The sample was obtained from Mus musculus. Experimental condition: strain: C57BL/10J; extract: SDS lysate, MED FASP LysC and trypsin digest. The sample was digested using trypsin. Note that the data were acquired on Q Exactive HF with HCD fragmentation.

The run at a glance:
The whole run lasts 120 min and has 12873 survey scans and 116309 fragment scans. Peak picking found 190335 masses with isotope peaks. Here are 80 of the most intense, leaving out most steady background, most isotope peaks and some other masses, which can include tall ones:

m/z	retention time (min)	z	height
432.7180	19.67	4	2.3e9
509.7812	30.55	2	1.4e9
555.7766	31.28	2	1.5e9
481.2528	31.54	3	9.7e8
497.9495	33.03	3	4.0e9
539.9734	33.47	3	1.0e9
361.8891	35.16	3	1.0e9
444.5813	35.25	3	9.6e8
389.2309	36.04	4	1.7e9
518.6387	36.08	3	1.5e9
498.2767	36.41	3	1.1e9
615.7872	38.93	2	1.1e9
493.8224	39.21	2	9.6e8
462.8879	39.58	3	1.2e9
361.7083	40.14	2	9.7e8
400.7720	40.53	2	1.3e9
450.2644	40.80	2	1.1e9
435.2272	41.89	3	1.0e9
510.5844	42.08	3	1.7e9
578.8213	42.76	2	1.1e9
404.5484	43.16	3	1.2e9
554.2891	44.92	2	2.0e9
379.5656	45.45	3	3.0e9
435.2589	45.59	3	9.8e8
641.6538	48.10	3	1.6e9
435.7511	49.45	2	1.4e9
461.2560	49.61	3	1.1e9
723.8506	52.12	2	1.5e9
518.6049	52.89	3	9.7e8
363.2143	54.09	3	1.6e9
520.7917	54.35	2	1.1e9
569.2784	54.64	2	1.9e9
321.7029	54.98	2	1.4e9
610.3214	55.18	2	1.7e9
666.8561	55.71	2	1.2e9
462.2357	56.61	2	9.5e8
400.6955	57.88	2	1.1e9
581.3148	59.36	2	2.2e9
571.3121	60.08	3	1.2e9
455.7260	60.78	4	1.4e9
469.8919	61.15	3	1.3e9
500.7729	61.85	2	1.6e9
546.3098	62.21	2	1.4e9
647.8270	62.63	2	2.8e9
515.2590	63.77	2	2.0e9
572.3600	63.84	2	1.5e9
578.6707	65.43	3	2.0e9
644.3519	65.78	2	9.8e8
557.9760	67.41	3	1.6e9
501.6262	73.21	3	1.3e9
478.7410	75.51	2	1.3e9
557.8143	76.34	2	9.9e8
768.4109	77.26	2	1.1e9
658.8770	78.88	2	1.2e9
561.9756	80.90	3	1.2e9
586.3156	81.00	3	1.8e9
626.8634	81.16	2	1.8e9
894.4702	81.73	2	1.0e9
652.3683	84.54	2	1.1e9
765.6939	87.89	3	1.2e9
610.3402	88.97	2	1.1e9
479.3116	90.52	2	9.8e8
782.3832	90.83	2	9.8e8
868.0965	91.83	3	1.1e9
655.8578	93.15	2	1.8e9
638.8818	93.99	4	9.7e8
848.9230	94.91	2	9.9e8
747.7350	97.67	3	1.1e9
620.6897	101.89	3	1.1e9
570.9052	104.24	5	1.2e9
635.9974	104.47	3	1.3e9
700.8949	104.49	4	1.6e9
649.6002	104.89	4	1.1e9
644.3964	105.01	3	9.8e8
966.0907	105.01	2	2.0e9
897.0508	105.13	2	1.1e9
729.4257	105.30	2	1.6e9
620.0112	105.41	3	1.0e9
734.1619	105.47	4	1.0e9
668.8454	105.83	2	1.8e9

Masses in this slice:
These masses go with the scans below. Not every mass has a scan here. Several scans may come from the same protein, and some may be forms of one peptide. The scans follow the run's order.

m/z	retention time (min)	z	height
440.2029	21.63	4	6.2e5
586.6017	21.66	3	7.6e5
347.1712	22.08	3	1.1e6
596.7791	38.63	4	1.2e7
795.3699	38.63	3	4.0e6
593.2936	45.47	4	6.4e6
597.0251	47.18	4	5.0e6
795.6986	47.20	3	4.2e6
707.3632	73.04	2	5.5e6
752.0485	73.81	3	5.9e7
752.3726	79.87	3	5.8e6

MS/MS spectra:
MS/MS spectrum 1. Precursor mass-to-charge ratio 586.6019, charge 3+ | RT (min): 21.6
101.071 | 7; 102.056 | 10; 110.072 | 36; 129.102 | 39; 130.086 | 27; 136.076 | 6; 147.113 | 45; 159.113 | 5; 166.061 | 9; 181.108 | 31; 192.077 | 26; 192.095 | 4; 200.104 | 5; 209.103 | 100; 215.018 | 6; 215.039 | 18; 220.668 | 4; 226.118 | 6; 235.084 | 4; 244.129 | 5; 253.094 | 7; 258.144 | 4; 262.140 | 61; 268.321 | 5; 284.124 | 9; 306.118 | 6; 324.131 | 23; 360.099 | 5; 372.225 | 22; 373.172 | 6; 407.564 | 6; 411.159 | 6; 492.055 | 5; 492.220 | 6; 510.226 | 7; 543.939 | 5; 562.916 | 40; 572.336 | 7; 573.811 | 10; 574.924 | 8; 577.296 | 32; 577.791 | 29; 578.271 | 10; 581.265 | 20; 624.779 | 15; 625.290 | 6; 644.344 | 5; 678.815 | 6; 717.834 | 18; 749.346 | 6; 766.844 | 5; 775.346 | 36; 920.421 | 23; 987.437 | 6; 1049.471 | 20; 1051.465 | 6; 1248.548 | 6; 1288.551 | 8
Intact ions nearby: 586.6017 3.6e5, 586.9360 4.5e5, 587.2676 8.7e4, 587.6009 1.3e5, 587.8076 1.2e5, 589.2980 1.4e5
Interpretation: AHDSVAQEGQCRVDDK
Match probability: 99%
From: Ubiquitin carboxyl-terminal hydrolase isozyme L1 (Uchl1, Q9R0P9)
Assigned peaks:
mz,ion
209.103,b2
262.140,y2
147.113,y1
562.916,y15^3+
129.102,y1-H2O
110.072,imm. H
775.346,y14^2+
181.108,a2
130.086,y1-NH3
920.421,y8
324.131,b3
581.265,b6
1049.471,y9
717.834,y13^2+
624.779,y11^2+
102.056,imm. E
253.094,internal HD
510.226,b5
101.071,imm. Q
373.172,internal DSVA
1248.548,y11
492.220,b5-H2O
306.118,b3-H2O
411.159,b4
766.844,y14-NH3^2+
200.104,internal AQ
244.129,y2-H2O
258.144,internal SVA

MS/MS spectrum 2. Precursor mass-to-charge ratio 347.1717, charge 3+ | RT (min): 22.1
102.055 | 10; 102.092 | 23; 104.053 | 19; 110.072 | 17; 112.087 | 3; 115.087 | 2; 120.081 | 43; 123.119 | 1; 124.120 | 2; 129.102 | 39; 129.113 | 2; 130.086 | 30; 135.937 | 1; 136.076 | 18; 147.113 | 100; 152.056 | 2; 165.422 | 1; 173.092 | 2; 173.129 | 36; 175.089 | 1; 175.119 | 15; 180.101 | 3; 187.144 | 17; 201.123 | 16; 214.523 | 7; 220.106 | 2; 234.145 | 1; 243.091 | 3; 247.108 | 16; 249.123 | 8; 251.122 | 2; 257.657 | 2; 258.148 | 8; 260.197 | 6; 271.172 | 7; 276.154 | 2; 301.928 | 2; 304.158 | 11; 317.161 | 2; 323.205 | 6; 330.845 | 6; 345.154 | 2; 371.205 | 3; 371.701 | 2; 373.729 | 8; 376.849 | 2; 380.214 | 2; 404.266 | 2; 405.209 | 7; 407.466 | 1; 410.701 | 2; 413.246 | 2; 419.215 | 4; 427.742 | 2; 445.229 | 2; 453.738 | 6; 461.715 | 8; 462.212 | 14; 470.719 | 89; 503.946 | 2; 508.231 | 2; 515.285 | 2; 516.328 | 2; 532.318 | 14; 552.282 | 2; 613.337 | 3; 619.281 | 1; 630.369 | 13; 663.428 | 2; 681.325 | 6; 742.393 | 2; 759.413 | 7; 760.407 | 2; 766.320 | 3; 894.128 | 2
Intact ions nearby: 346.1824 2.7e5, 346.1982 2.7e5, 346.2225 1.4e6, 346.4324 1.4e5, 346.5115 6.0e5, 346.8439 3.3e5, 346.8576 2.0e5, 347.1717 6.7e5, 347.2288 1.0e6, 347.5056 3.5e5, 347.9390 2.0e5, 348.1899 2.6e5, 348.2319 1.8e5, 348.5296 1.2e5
Interpretation: VCREFTER
Match probability: 99%
From: Ubiquitin carboxyl-terminal hydrolase isozyme L1 (Uchl1, Q9R0P9)
Assigned peaks:
mz,ion
470.719,y7^2+
120.081,imm. F
175.119,y1
462.212,y7-NH3^2+
304.158,y2
102.055,imm. E
461.715,y7-H2O^2+
405.209,y3
681.325,y5
419.215,y6^2+
112.087,imm. R-NH3
129.113,imm. R
552.282,y4
410.701,y6-NH3^2+
175.089,a2

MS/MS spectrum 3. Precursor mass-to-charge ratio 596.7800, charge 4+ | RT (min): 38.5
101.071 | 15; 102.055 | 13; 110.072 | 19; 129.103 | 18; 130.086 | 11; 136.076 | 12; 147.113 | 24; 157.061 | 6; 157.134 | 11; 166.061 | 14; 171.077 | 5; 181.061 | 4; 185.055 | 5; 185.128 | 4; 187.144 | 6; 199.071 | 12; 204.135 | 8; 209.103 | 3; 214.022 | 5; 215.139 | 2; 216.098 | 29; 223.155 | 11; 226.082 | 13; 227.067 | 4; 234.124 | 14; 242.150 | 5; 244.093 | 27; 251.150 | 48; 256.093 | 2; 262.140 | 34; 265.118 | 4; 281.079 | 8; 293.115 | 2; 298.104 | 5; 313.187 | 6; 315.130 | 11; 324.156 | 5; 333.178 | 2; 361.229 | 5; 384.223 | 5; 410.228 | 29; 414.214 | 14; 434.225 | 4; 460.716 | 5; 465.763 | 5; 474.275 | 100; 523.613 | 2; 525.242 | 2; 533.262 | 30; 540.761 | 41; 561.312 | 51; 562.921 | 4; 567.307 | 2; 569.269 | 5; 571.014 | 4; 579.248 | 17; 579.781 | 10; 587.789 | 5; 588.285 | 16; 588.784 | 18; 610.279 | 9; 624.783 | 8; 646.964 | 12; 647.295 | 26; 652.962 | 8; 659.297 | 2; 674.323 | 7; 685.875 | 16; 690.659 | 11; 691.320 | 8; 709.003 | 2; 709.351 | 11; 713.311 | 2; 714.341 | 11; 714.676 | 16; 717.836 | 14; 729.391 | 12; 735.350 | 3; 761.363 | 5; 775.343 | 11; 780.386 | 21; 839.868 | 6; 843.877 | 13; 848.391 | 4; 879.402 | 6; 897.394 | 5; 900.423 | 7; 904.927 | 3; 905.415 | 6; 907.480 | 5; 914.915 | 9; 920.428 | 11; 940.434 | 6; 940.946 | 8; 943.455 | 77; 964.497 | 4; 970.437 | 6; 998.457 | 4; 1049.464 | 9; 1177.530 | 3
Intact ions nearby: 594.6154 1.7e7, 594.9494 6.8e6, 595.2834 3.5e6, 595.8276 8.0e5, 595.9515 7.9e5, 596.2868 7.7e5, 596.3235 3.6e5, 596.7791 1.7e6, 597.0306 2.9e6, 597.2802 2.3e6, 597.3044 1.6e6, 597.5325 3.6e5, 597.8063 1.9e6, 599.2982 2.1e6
Against scan 1, this peptide measures about 626.31 Da heavier. The peaks in common include scan 1's y1, y2, y8, y9, y11^2+, y13^2+, y14^2+ and y15^3+.
Interpretation: NEAIQAAHDSVAQEGQCRVDDK
Match probability: 99%
From: Ubiquitin carboxyl-terminal hydrolase isozyme L1 (Uchl1, Q9R0P9)
Assigned peaks:
mz,ion
262.140,y2
216.098,a2
244.093,b2
147.113,y1
110.072,imm. H
129.103,y1-H2O
714.676,y20^3+ isotope
101.071,imm. Q
717.836,y13^2+
102.055,imm. E
226.082,b2-H2O
843.877,y15^2+
315.130,b3
714.341,y20^3+
690.659,y19^3+
775.343,y14^2+
920.428,y8
130.086,y1-NH3
1049.464,y9
610.279,y17^3+
914.915,y17^2+
652.962,y18^3+
624.783,y11^2+
674.323,y12^2+
970.437,y18-NH3^2+
879.402,y16^2+
313.187,internal AIQ
384.223,internal AIQA
298.104,b3-NH3
460.716,y8^2+
761.363,b15^2+
562.921,y15^3+
227.067,b2-NH3
735.350,y6
1177.530,y10
525.242,y9^2+
Probably mixed in: LHYAFQTEGK, charge 2, m/z 597.30; its peaks: y2 204.135, b2 251.150, y3 333.178, b3 414.214, y4 434.225, y6 709.351, y7 780.386, y8 943.455

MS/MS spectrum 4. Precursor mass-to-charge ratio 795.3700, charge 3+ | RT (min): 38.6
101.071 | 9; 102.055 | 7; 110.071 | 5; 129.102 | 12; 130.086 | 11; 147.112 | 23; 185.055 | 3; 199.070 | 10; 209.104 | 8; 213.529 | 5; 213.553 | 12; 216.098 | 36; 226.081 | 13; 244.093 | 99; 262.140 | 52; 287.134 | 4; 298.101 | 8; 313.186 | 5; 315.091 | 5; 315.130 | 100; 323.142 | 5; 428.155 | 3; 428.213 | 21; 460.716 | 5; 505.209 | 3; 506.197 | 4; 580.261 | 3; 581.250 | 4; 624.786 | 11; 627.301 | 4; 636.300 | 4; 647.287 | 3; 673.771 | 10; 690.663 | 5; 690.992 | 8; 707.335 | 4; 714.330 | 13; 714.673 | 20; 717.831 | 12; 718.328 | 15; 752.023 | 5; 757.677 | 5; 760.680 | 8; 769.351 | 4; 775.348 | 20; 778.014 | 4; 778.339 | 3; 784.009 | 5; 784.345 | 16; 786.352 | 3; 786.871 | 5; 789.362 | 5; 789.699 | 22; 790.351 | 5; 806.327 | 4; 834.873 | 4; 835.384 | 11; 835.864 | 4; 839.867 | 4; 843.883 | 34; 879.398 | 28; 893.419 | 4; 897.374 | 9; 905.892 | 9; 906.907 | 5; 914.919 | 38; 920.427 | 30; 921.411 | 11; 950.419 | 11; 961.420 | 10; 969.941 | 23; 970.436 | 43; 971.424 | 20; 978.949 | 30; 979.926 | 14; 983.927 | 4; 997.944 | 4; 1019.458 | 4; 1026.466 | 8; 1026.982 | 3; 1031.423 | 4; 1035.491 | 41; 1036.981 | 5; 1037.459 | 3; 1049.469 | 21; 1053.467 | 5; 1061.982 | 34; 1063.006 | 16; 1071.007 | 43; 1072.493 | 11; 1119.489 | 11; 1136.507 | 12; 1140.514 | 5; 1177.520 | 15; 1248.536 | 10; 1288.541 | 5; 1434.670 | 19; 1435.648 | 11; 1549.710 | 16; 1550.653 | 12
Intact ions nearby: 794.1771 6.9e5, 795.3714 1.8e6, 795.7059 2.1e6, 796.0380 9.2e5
Same neutral mass as scan 3, in a different charge state and at about the same time. Recurring here: scan 3's y10, y11^2+, y13^2+, y14^2+, y15^2+, y16^2+, y17^2+ and y19^3+.
Interpretation: NEAIQAAHDSVAQEGQCRVDDK
Match probability: 99%
From: Ubiquitin carboxyl-terminal hydrolase isozyme L1 (Uchl1, Q9R0P9)
Assigned peaks:
mz,ion
315.130,b3
244.093,b2
262.140,y2
970.436,y18-NH3^2+
1071.007,y20^2+
1035.491,y19^2+
914.919,y17^2+
216.098,a2
843.883,y15^2+
1061.982,b20^2+
978.949,y18^2+
920.427,y8
879.398,y16^2+
147.112,y1
969.941,y18-H2O^2+
789.699,precursor-NH3^3+
428.213,b4
1049.469,y9
775.348,y14^2+
1434.670,y13
1549.710,y14
1177.520,y10
718.328,y6-NH3
226.081,b2-H2O
717.831,y13^2+
129.102,y1-H2O
624.786,y11^2+
950.419,b9
1119.489,b21^2+
130.086,y1-NH3
101.071,imm. Q
690.992,y19^3+ isotope
209.104,internal AH
1026.466,y19-H2O^2+
298.101,b3-NH3
102.055,imm. E
460.716,y8^2+
110.071,imm. H
313.186,internal AIQ
690.663,y19^3+
789.362,precursor-H2O^3+
1053.467,b20-NH3^2+
287.134,a3
834.873,y15-H2O^2+
627.301,b6
1019.458,b10-H2O
1026.982,y19-NH3^2+
580.261,y10-H2O^2+
1037.459,b10

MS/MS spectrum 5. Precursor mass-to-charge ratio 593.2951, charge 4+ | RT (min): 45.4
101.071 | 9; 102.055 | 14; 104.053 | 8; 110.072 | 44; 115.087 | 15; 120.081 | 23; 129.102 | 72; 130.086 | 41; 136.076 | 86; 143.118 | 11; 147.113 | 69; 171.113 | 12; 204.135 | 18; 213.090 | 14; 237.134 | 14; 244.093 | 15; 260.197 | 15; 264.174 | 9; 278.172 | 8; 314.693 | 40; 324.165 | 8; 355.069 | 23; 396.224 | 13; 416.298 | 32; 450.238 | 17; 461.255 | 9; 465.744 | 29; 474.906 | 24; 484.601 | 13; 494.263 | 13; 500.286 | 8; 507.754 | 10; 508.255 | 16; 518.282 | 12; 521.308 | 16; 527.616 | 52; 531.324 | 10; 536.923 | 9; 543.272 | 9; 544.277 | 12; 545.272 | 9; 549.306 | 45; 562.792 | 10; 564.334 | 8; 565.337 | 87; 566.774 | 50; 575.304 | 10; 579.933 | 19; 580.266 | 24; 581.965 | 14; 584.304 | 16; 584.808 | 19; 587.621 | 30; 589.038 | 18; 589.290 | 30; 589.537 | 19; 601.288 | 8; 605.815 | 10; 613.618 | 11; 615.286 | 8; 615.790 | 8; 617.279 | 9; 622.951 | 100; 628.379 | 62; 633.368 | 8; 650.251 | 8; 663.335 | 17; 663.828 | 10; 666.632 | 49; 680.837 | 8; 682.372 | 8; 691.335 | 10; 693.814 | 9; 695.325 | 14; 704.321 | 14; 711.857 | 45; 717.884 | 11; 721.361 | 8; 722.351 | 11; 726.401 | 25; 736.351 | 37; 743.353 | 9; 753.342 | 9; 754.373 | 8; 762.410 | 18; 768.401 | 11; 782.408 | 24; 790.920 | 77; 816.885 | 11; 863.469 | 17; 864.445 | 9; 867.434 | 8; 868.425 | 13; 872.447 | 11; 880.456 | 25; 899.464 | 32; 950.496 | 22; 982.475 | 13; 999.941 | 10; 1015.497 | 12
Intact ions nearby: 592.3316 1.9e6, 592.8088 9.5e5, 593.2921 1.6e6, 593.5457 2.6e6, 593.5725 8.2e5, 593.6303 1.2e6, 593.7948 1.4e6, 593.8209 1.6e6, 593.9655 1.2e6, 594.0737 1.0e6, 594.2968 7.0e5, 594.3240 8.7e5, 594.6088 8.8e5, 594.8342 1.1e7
Interpretation: LRREPYDSDNPQHEEMLLK
Match probability: 99%
From: ELMO domain-containing protein 1 (Elmod1, Q3V1U8)
Assigned peaks:
mz,ion
622.951,b15^3+
136.076,imm. Y
129.102,y1-H2O
147.113,y1
566.774,b9^2+
666.632,b16^3+
110.072,imm. H
130.086,y1-NH3
736.351,b12^2+
899.464,y7
589.290,precursor-NH3^4+ isotope
465.744,b7^2+
580.266,b14^3+ isotope
589.537,precursor-NH3^4+ 2nd isotope
579.933,b14^3+
589.038,precursor-NH3^4+
762.410,y6
450.238,y7^2+
260.197,y2
102.055,imm. E
704.321,b17^3+
562.792,y9^2+
101.071,imm. Q
536.923,b13^3+
104.053,imm. M
615.790,b10-NH3^2+ isotope
615.286,b10-NH3^2+
633.368,y5
278.172,b4^2+

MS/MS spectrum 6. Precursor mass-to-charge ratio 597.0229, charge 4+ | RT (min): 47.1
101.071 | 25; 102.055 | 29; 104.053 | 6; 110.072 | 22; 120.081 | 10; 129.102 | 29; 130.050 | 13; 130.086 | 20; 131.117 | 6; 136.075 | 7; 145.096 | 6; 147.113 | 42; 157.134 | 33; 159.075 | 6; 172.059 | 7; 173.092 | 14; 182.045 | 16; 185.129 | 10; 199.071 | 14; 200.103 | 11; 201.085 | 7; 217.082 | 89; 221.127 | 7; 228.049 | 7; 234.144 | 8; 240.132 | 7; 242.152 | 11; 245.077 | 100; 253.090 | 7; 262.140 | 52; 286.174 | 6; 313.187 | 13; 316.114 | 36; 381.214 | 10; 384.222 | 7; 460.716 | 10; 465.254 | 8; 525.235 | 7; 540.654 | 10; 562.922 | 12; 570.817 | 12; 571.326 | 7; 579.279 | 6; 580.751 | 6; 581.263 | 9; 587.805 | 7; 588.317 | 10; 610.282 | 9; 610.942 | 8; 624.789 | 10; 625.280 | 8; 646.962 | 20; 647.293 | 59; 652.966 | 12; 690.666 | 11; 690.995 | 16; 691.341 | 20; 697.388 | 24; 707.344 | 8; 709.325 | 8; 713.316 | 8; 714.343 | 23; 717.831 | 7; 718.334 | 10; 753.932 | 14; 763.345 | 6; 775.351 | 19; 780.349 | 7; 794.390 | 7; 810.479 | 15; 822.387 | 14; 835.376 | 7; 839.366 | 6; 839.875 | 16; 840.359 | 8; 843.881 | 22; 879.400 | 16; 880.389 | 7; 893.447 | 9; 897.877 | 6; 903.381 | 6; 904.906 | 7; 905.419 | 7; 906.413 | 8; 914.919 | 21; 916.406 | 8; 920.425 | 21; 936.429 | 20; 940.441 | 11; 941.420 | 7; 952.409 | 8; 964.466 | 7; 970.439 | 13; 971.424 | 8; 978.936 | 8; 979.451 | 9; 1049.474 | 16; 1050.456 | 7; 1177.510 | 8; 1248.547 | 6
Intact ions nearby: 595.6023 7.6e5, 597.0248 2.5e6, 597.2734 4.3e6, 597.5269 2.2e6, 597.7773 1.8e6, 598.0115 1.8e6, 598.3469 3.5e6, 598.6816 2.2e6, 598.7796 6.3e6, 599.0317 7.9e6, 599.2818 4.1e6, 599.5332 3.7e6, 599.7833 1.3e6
Compared with scan 3, this peptide measures about 0.97 Da heavier. Recurring here: that scan's y15^2+, y15^3+, y16^2+, y17^2+, y17^3+, y18^3+, y19^3+ and y20^3+.
Interpretation: N[+0.9840]EAIQAAHDSVAQEGQCRVDDK
Match probability: 95%
From: Ubiquitin carboxyl-terminal hydrolase isozyme L1 (Uchl1, Q9R0P9)
Assigned peaks:
mz,ion
245.077,b2
217.082,a2
262.140,y2
147.113,y1
316.114,b3
157.134,internal AI-CO
129.102,y1-H2O
102.055,imm. E
101.071,imm. Q
714.343,y20^3+
843.881,y15^2+
110.072,imm. H
920.425,y8
914.919,y17^2+
130.086,y1-NH3
775.351,y14^2+
690.995,y19^3+ isotope
879.400,y16^2+
1049.474,y9
173.092,internal EA-CO
970.439,y18-NH3^2+
313.187,internal AIQ
562.922,y15^3+
652.966,y18^3+
200.103,internal QA
242.152,internal IQ
690.666,y19^3+
185.129,internal AI
718.334,y13^2+ isotope
460.716,y8^2+
624.789,y11^2+
610.282,y17^3+
906.413,y17-NH3^2+
709.325,y13-NH3^2+
1177.510,y10
978.936,y18^2+
835.376,y15-NH3^2+
201.085,internal EA
717.831,y13^2+
384.222,internal AIQA
228.049,b2-NH3
525.235,y9^2+
580.751,y10-NH3^2+
1248.547,y11

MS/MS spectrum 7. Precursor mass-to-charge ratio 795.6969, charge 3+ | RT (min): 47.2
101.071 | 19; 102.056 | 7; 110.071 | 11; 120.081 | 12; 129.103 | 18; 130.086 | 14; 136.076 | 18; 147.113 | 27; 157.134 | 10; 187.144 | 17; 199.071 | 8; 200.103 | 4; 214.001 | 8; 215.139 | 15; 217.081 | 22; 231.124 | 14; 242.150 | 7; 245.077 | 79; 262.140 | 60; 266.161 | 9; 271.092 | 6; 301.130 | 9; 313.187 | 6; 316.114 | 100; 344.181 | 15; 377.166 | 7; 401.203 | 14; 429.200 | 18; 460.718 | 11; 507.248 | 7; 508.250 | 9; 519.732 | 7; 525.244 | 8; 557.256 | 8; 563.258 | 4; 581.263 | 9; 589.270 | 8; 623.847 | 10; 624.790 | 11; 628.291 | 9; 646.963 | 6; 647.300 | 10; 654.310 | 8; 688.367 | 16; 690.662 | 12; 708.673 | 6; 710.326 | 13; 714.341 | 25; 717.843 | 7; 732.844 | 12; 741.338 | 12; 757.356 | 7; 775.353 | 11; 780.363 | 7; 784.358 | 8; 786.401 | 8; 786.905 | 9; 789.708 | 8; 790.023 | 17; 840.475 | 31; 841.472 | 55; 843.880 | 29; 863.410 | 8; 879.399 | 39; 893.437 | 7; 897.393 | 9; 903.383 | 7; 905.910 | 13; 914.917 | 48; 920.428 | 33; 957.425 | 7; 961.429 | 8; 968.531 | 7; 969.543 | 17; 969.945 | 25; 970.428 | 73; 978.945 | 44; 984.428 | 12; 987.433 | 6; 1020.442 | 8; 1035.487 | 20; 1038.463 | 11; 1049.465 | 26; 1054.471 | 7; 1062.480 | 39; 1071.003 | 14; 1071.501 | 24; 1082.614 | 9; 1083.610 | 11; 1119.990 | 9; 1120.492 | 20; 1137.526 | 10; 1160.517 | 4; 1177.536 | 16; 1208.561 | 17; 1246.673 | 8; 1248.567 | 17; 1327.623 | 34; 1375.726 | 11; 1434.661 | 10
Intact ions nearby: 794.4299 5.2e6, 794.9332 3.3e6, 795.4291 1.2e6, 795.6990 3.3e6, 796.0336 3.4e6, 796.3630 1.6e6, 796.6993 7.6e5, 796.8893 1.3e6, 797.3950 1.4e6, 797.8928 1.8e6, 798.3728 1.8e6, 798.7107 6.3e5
The same neutral mass as scan 6, in a different charge state and at about the same time. Shared peaks include that scan's y13^2+, y14^2+, y15^2+, y16^2+, y17^2+, y18^2+, y19^3+ and y20^3+.
Interpretation: N[+0.9840]EAIQAAHDSVAQEGQCRVDDK
Match probability: 98%
From: Ubiquitin carboxyl-terminal hydrolase isozyme L1 (Uchl1, Q9R0P9)
Assigned peaks:
mz,ion
316.114,b3
245.077,b2
970.428,y18-NH3^2+
262.140,y2
914.917,y17^2+
978.945,y18^2+
1062.480,b20^2+
879.399,y16^2+
920.428,y8
843.880,y15^2+
147.113,y1
1049.465,y9
714.341,y20^3+
969.945,y18-H2O^2+
1071.501,y20^2+ isotope
217.081,a2
1035.487,y19^2+
1120.492,b11-NH3
101.071,imm. Q
129.103,y1-H2O
429.200,b4
1248.567,y11
1208.561,b12
790.023,precursor-NH3^3+
1177.536,y10
130.086,y1-NH3
401.203,a4
1071.003,y20^2+
905.910,y17-H2O^2+
690.662,y19^3+
624.790,y11^2+
775.353,y14^2+
110.071,imm. H
1038.463,b10
460.718,y8^2+
1137.526,b11
1434.661,y13
628.291,b6
1119.990,b21^2+
1020.442,b10-H2O
589.270,y10^2+
863.410,y7
525.244,y9^2+
557.256,b5
519.732,b10^2+
377.166,y3
717.843,y13^2+
757.356,y21^3+
102.056,imm. E
242.150,internal IQ
313.187,internal AIQ
200.103,internal QA
1160.517,y10-NH3

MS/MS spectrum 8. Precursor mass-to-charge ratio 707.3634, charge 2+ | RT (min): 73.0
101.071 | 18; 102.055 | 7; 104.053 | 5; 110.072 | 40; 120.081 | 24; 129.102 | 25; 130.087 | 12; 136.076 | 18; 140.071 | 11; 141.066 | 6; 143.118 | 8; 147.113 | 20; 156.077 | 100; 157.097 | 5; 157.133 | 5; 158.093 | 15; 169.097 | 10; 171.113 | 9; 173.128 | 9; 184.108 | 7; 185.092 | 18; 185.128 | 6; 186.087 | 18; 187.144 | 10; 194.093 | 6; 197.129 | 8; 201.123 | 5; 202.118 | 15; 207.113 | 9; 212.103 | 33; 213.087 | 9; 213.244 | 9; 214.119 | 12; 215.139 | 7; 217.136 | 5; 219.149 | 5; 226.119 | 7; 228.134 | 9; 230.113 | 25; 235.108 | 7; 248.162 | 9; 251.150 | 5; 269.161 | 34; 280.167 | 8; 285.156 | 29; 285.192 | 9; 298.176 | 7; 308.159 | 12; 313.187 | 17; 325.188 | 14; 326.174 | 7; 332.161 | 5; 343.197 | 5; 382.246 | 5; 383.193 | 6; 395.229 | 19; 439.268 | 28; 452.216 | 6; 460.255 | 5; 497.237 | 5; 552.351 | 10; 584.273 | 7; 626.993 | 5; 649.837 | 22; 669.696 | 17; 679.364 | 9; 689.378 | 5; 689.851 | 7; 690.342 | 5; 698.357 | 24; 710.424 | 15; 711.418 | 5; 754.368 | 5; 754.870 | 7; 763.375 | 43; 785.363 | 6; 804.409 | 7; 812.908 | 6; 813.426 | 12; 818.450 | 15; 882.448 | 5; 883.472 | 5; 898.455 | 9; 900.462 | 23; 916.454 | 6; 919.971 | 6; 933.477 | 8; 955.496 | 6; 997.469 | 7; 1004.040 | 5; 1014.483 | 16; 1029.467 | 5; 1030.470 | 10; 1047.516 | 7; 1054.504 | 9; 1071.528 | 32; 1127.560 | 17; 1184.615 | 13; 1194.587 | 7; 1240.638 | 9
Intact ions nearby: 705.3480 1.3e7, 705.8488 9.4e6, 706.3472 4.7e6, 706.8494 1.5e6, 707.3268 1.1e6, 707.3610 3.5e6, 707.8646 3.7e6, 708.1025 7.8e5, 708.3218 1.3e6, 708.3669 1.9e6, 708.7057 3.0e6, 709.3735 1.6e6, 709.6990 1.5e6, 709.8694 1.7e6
Interpretation: QTIGNSCGTIGLIH
Match probability: 99%
From: Ubiquitin carboxyl-terminal hydrolase isozyme L1 (Uchl1, Q9R0P9)
Assigned peaks:
mz,ion
156.077,y1
110.072,imm. H
269.161,y2
212.103,b2-H2O
1071.528,y11
285.156,internal IGN
439.268,y4
230.113,b2
698.357,precursor-H2O^2+
900.462,y9
101.071,a1
1127.560,b12-H2O
710.424,y7
202.118,a2
325.188,b3-H2O
1184.615,y12
813.426,y8
552.351,y5
187.144,internal TI-CO
171.113,internal IG
1240.638,b13-H2O
1054.504,y11-NH3
213.087,b2-NH3
143.118,internal IG-CO
197.129,internal TI-H2O
584.273,b6-NH3
215.139,internal TI
997.469,y10-NH3
326.174,b3-NH3
383.193,b4-NH3
497.237,b5-NH3
382.246,y3
251.150,y2-H2O
343.197,b3
882.448,y9-H2O

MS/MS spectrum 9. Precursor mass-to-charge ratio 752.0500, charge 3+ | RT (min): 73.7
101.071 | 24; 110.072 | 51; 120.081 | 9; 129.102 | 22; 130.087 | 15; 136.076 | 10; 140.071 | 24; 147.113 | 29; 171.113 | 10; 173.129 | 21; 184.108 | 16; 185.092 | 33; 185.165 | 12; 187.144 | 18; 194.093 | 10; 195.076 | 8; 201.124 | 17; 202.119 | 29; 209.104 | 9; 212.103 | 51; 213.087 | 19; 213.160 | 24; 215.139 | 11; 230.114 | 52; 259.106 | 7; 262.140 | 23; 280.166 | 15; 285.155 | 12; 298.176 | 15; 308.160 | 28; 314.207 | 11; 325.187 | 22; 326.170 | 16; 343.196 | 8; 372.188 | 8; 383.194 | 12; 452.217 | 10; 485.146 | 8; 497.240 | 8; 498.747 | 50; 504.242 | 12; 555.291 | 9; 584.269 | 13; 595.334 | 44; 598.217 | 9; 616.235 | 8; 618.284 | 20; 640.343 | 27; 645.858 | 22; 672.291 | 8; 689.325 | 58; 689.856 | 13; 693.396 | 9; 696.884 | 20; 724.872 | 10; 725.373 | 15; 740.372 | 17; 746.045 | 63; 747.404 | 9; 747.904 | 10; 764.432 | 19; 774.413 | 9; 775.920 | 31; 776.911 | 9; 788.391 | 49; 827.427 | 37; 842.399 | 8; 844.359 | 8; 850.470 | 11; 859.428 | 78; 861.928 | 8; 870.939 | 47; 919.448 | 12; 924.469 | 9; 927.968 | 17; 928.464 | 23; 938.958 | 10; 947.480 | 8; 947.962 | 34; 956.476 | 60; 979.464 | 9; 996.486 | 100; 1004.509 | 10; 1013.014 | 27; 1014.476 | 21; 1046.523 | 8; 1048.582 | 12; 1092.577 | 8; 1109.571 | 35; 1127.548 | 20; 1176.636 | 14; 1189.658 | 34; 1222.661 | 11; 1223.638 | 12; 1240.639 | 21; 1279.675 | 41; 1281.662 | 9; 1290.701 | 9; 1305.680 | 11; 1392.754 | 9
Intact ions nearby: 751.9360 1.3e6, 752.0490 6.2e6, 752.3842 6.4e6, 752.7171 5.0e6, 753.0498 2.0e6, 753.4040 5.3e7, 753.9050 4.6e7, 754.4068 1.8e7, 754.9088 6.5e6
Compared with scan 8, this peptide measures about 840.42 Da heavier. The peaks in common include scan 8's b2 and b3. Shifted by that mass: that scan's y1 to 996.486 (y9 here), y2 to 1109.571 (y10 here), y3 to 1222.661 (y11 here), y4 to 1279.675 (y12 here), y5 to 1392.754 (y13 here).
Interpretation: QTIGNSCGTIGLIHAVANNQDK
Match probability: 99%
From: Ubiquitin carboxyl-terminal hydrolase isozyme L1 (Uchl1, Q9R0P9)
Assigned peaks:
mz,ion
996.486,y9
859.428,y8
746.045,precursor-H2O^3+
956.476,y19^2+
689.325,y6
230.114,b2
212.103,b2-H2O
110.072,imm. H
498.747,y9^2+
788.391,y7
870.939,y17^2+
1279.675,y12
827.427,y16^2+
1109.571,y10
947.962,y19-NH3^2+
775.920,y15^2+
147.113,y1
202.119,a2
640.343,y12^2+
1013.014,y20^2+
101.071,a1
928.464,y18^2+ isotope
262.140,y2
325.187,b3-H2O
129.102,y1-H2O
1014.476,b11-H2O
1240.639,b13-H2O
618.284,y5
1127.548,b12-H2O
696.884,y13^2+
213.087,b2-NH3
187.144,internal TI-CO
927.968,y18^2+
326.170,b3-NH3
725.373,b15-H2O^2+ isotope
130.087,y1-NH3
584.269,b6-NH3
383.194,b4-NH3
504.242,y4
919.448,y18-NH3^2+
285.155,internal IGN
1222.661,y11
215.139,internal TI
1004.509,y20-NH3^2+
724.872,b15-H2O^2+
171.113,internal IG
747.904,y14^2+ isotope
979.464,y9-NH3
1392.754,y13
555.291,y10^2+
747.404,y14^2+
209.104,internal HA
844.359,b9-H2O
497.240,b5-NH3
343.196,b3
861.928,y17-H2O^2+
372.188,y3-H2O
672.291,y6-NH3
842.399,y8-NH3
259.106,internal GNS

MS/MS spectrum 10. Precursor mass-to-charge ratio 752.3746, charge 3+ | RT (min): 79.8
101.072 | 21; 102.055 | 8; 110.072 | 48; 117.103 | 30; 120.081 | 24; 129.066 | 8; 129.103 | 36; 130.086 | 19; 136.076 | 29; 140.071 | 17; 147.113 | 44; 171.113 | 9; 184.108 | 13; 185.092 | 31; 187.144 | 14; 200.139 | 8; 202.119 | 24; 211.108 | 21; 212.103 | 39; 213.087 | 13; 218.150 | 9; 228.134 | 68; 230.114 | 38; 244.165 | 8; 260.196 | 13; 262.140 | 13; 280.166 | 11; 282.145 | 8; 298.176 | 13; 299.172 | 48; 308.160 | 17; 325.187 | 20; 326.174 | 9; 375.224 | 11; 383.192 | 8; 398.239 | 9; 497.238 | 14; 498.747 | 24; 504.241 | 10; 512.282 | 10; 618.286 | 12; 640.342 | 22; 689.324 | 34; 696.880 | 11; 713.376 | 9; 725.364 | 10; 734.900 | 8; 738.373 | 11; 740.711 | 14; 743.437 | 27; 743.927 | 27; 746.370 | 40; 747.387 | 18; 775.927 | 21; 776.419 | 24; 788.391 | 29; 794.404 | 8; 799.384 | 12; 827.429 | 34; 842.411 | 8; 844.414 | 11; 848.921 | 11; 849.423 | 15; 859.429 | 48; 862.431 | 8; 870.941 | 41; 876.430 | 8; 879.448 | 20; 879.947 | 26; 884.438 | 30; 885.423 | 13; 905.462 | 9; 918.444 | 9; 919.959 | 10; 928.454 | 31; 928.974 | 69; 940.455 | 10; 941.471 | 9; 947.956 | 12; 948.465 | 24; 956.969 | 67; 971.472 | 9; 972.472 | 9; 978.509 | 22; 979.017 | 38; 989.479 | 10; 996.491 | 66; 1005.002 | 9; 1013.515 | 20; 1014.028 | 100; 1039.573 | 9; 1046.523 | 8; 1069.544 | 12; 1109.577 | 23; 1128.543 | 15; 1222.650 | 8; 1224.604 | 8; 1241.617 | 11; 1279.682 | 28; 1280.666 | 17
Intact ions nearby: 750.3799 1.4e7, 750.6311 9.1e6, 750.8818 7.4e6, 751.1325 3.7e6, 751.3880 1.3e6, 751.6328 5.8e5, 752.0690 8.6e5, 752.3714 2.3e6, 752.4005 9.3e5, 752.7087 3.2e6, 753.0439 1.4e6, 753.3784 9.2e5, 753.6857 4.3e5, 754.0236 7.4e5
Relative to scan 9, the neutral mass is about 0.97 Da heavier. Shared peaks include scan 9's y10, y11, y12, y12^2+, y13^2+, y15^2+, y16^2+ and y17^2+. Shifted by that mass, divided by the ion's charge: that scan's y18^2+ to 928.454, y19^2+ to 956.969, y20^2+ to 1013.515.
Interpretation: QTIGN[+0.9840]SCGTIGLIHAVANNQDK
Match probability: 99%
From: Ubiquitin carboxyl-terminal hydrolase isozyme L1 (Uchl1, Q9R0P9)
Assigned peaks:
mz,ion
956.969,y19^2+
996.491,y9
859.429,y8
110.072,imm. H
147.113,y1
870.941,y17^2+
746.370,precursor-H2O^3+
212.103,b2-H2O
230.114,b2
129.103,y1-H2O
827.429,y16^2+
689.324,y6
928.454,y18^2+
788.391,y7
1279.682,y12
948.465,y19-NH3^2+
202.119,a2
498.747,y9^2+
1109.577,y10
640.342,y12^2+
101.072,a1
775.927,y15^2+
325.187,b3-H2O
1013.515,y20^2+
130.086,y1-NH3
1128.543,b12-H2O
497.238,b5-H2O
262.140,y2
213.087,b2-NH3
618.286,y5
947.956,y19-H2O^2+
696.880,y13^2+
1241.617,b13-H2O
504.241,y4
725.364,b15-H2O^2+
171.113,internal IG
326.174,b3-NH3
1005.002,y20-NH3^2+
1222.650,y11
383.192,b4-NH3
842.411,y8-NH3
862.431,y17-NH3^2+
876.430,b18^2+

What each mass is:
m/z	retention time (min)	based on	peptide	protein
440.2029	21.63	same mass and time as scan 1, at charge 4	AHDSVAQEGQCRVDDK	Uchl1
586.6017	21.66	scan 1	AHDSVAQEGQCRVDDK	Uchl1
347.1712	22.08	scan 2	VCREFTER	Uchl1
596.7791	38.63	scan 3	NEAIQAAHDSVAQEGQCRVDDK	Uchl1
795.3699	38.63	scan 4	NEAIQAAHDSVAQEGQCRVDDK	Uchl1
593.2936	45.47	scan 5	LRREPYDSDNPQHEEMLLK	Elmod1
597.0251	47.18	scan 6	N[+0.9840]EAIQAAHDSVAQEGQCRVDDK	Uchl1
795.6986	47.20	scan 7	N[+0.9840]EAIQAAHDSVAQEGQCRVDDK	Uchl1
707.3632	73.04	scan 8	QTIGNSCGTIGLIH	Uchl1
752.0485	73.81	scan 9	QTIGNSCGTIGLIHAVANNQDK	Uchl1
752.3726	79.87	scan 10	QTIGN[+0.9840]SCGTIGLIHAVANNQDK	Uchl1

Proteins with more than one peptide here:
- Scans 1, 2, 3, 4, 6, 7, 8, 9 and 10: 5 peptides of Ubiquitin carboxyl-terminal hydrolase isozyme L1 (Uchl1, Q9R0P9). These scans cover residues 84-105, 136-157 and 200-207 of its 223 residues.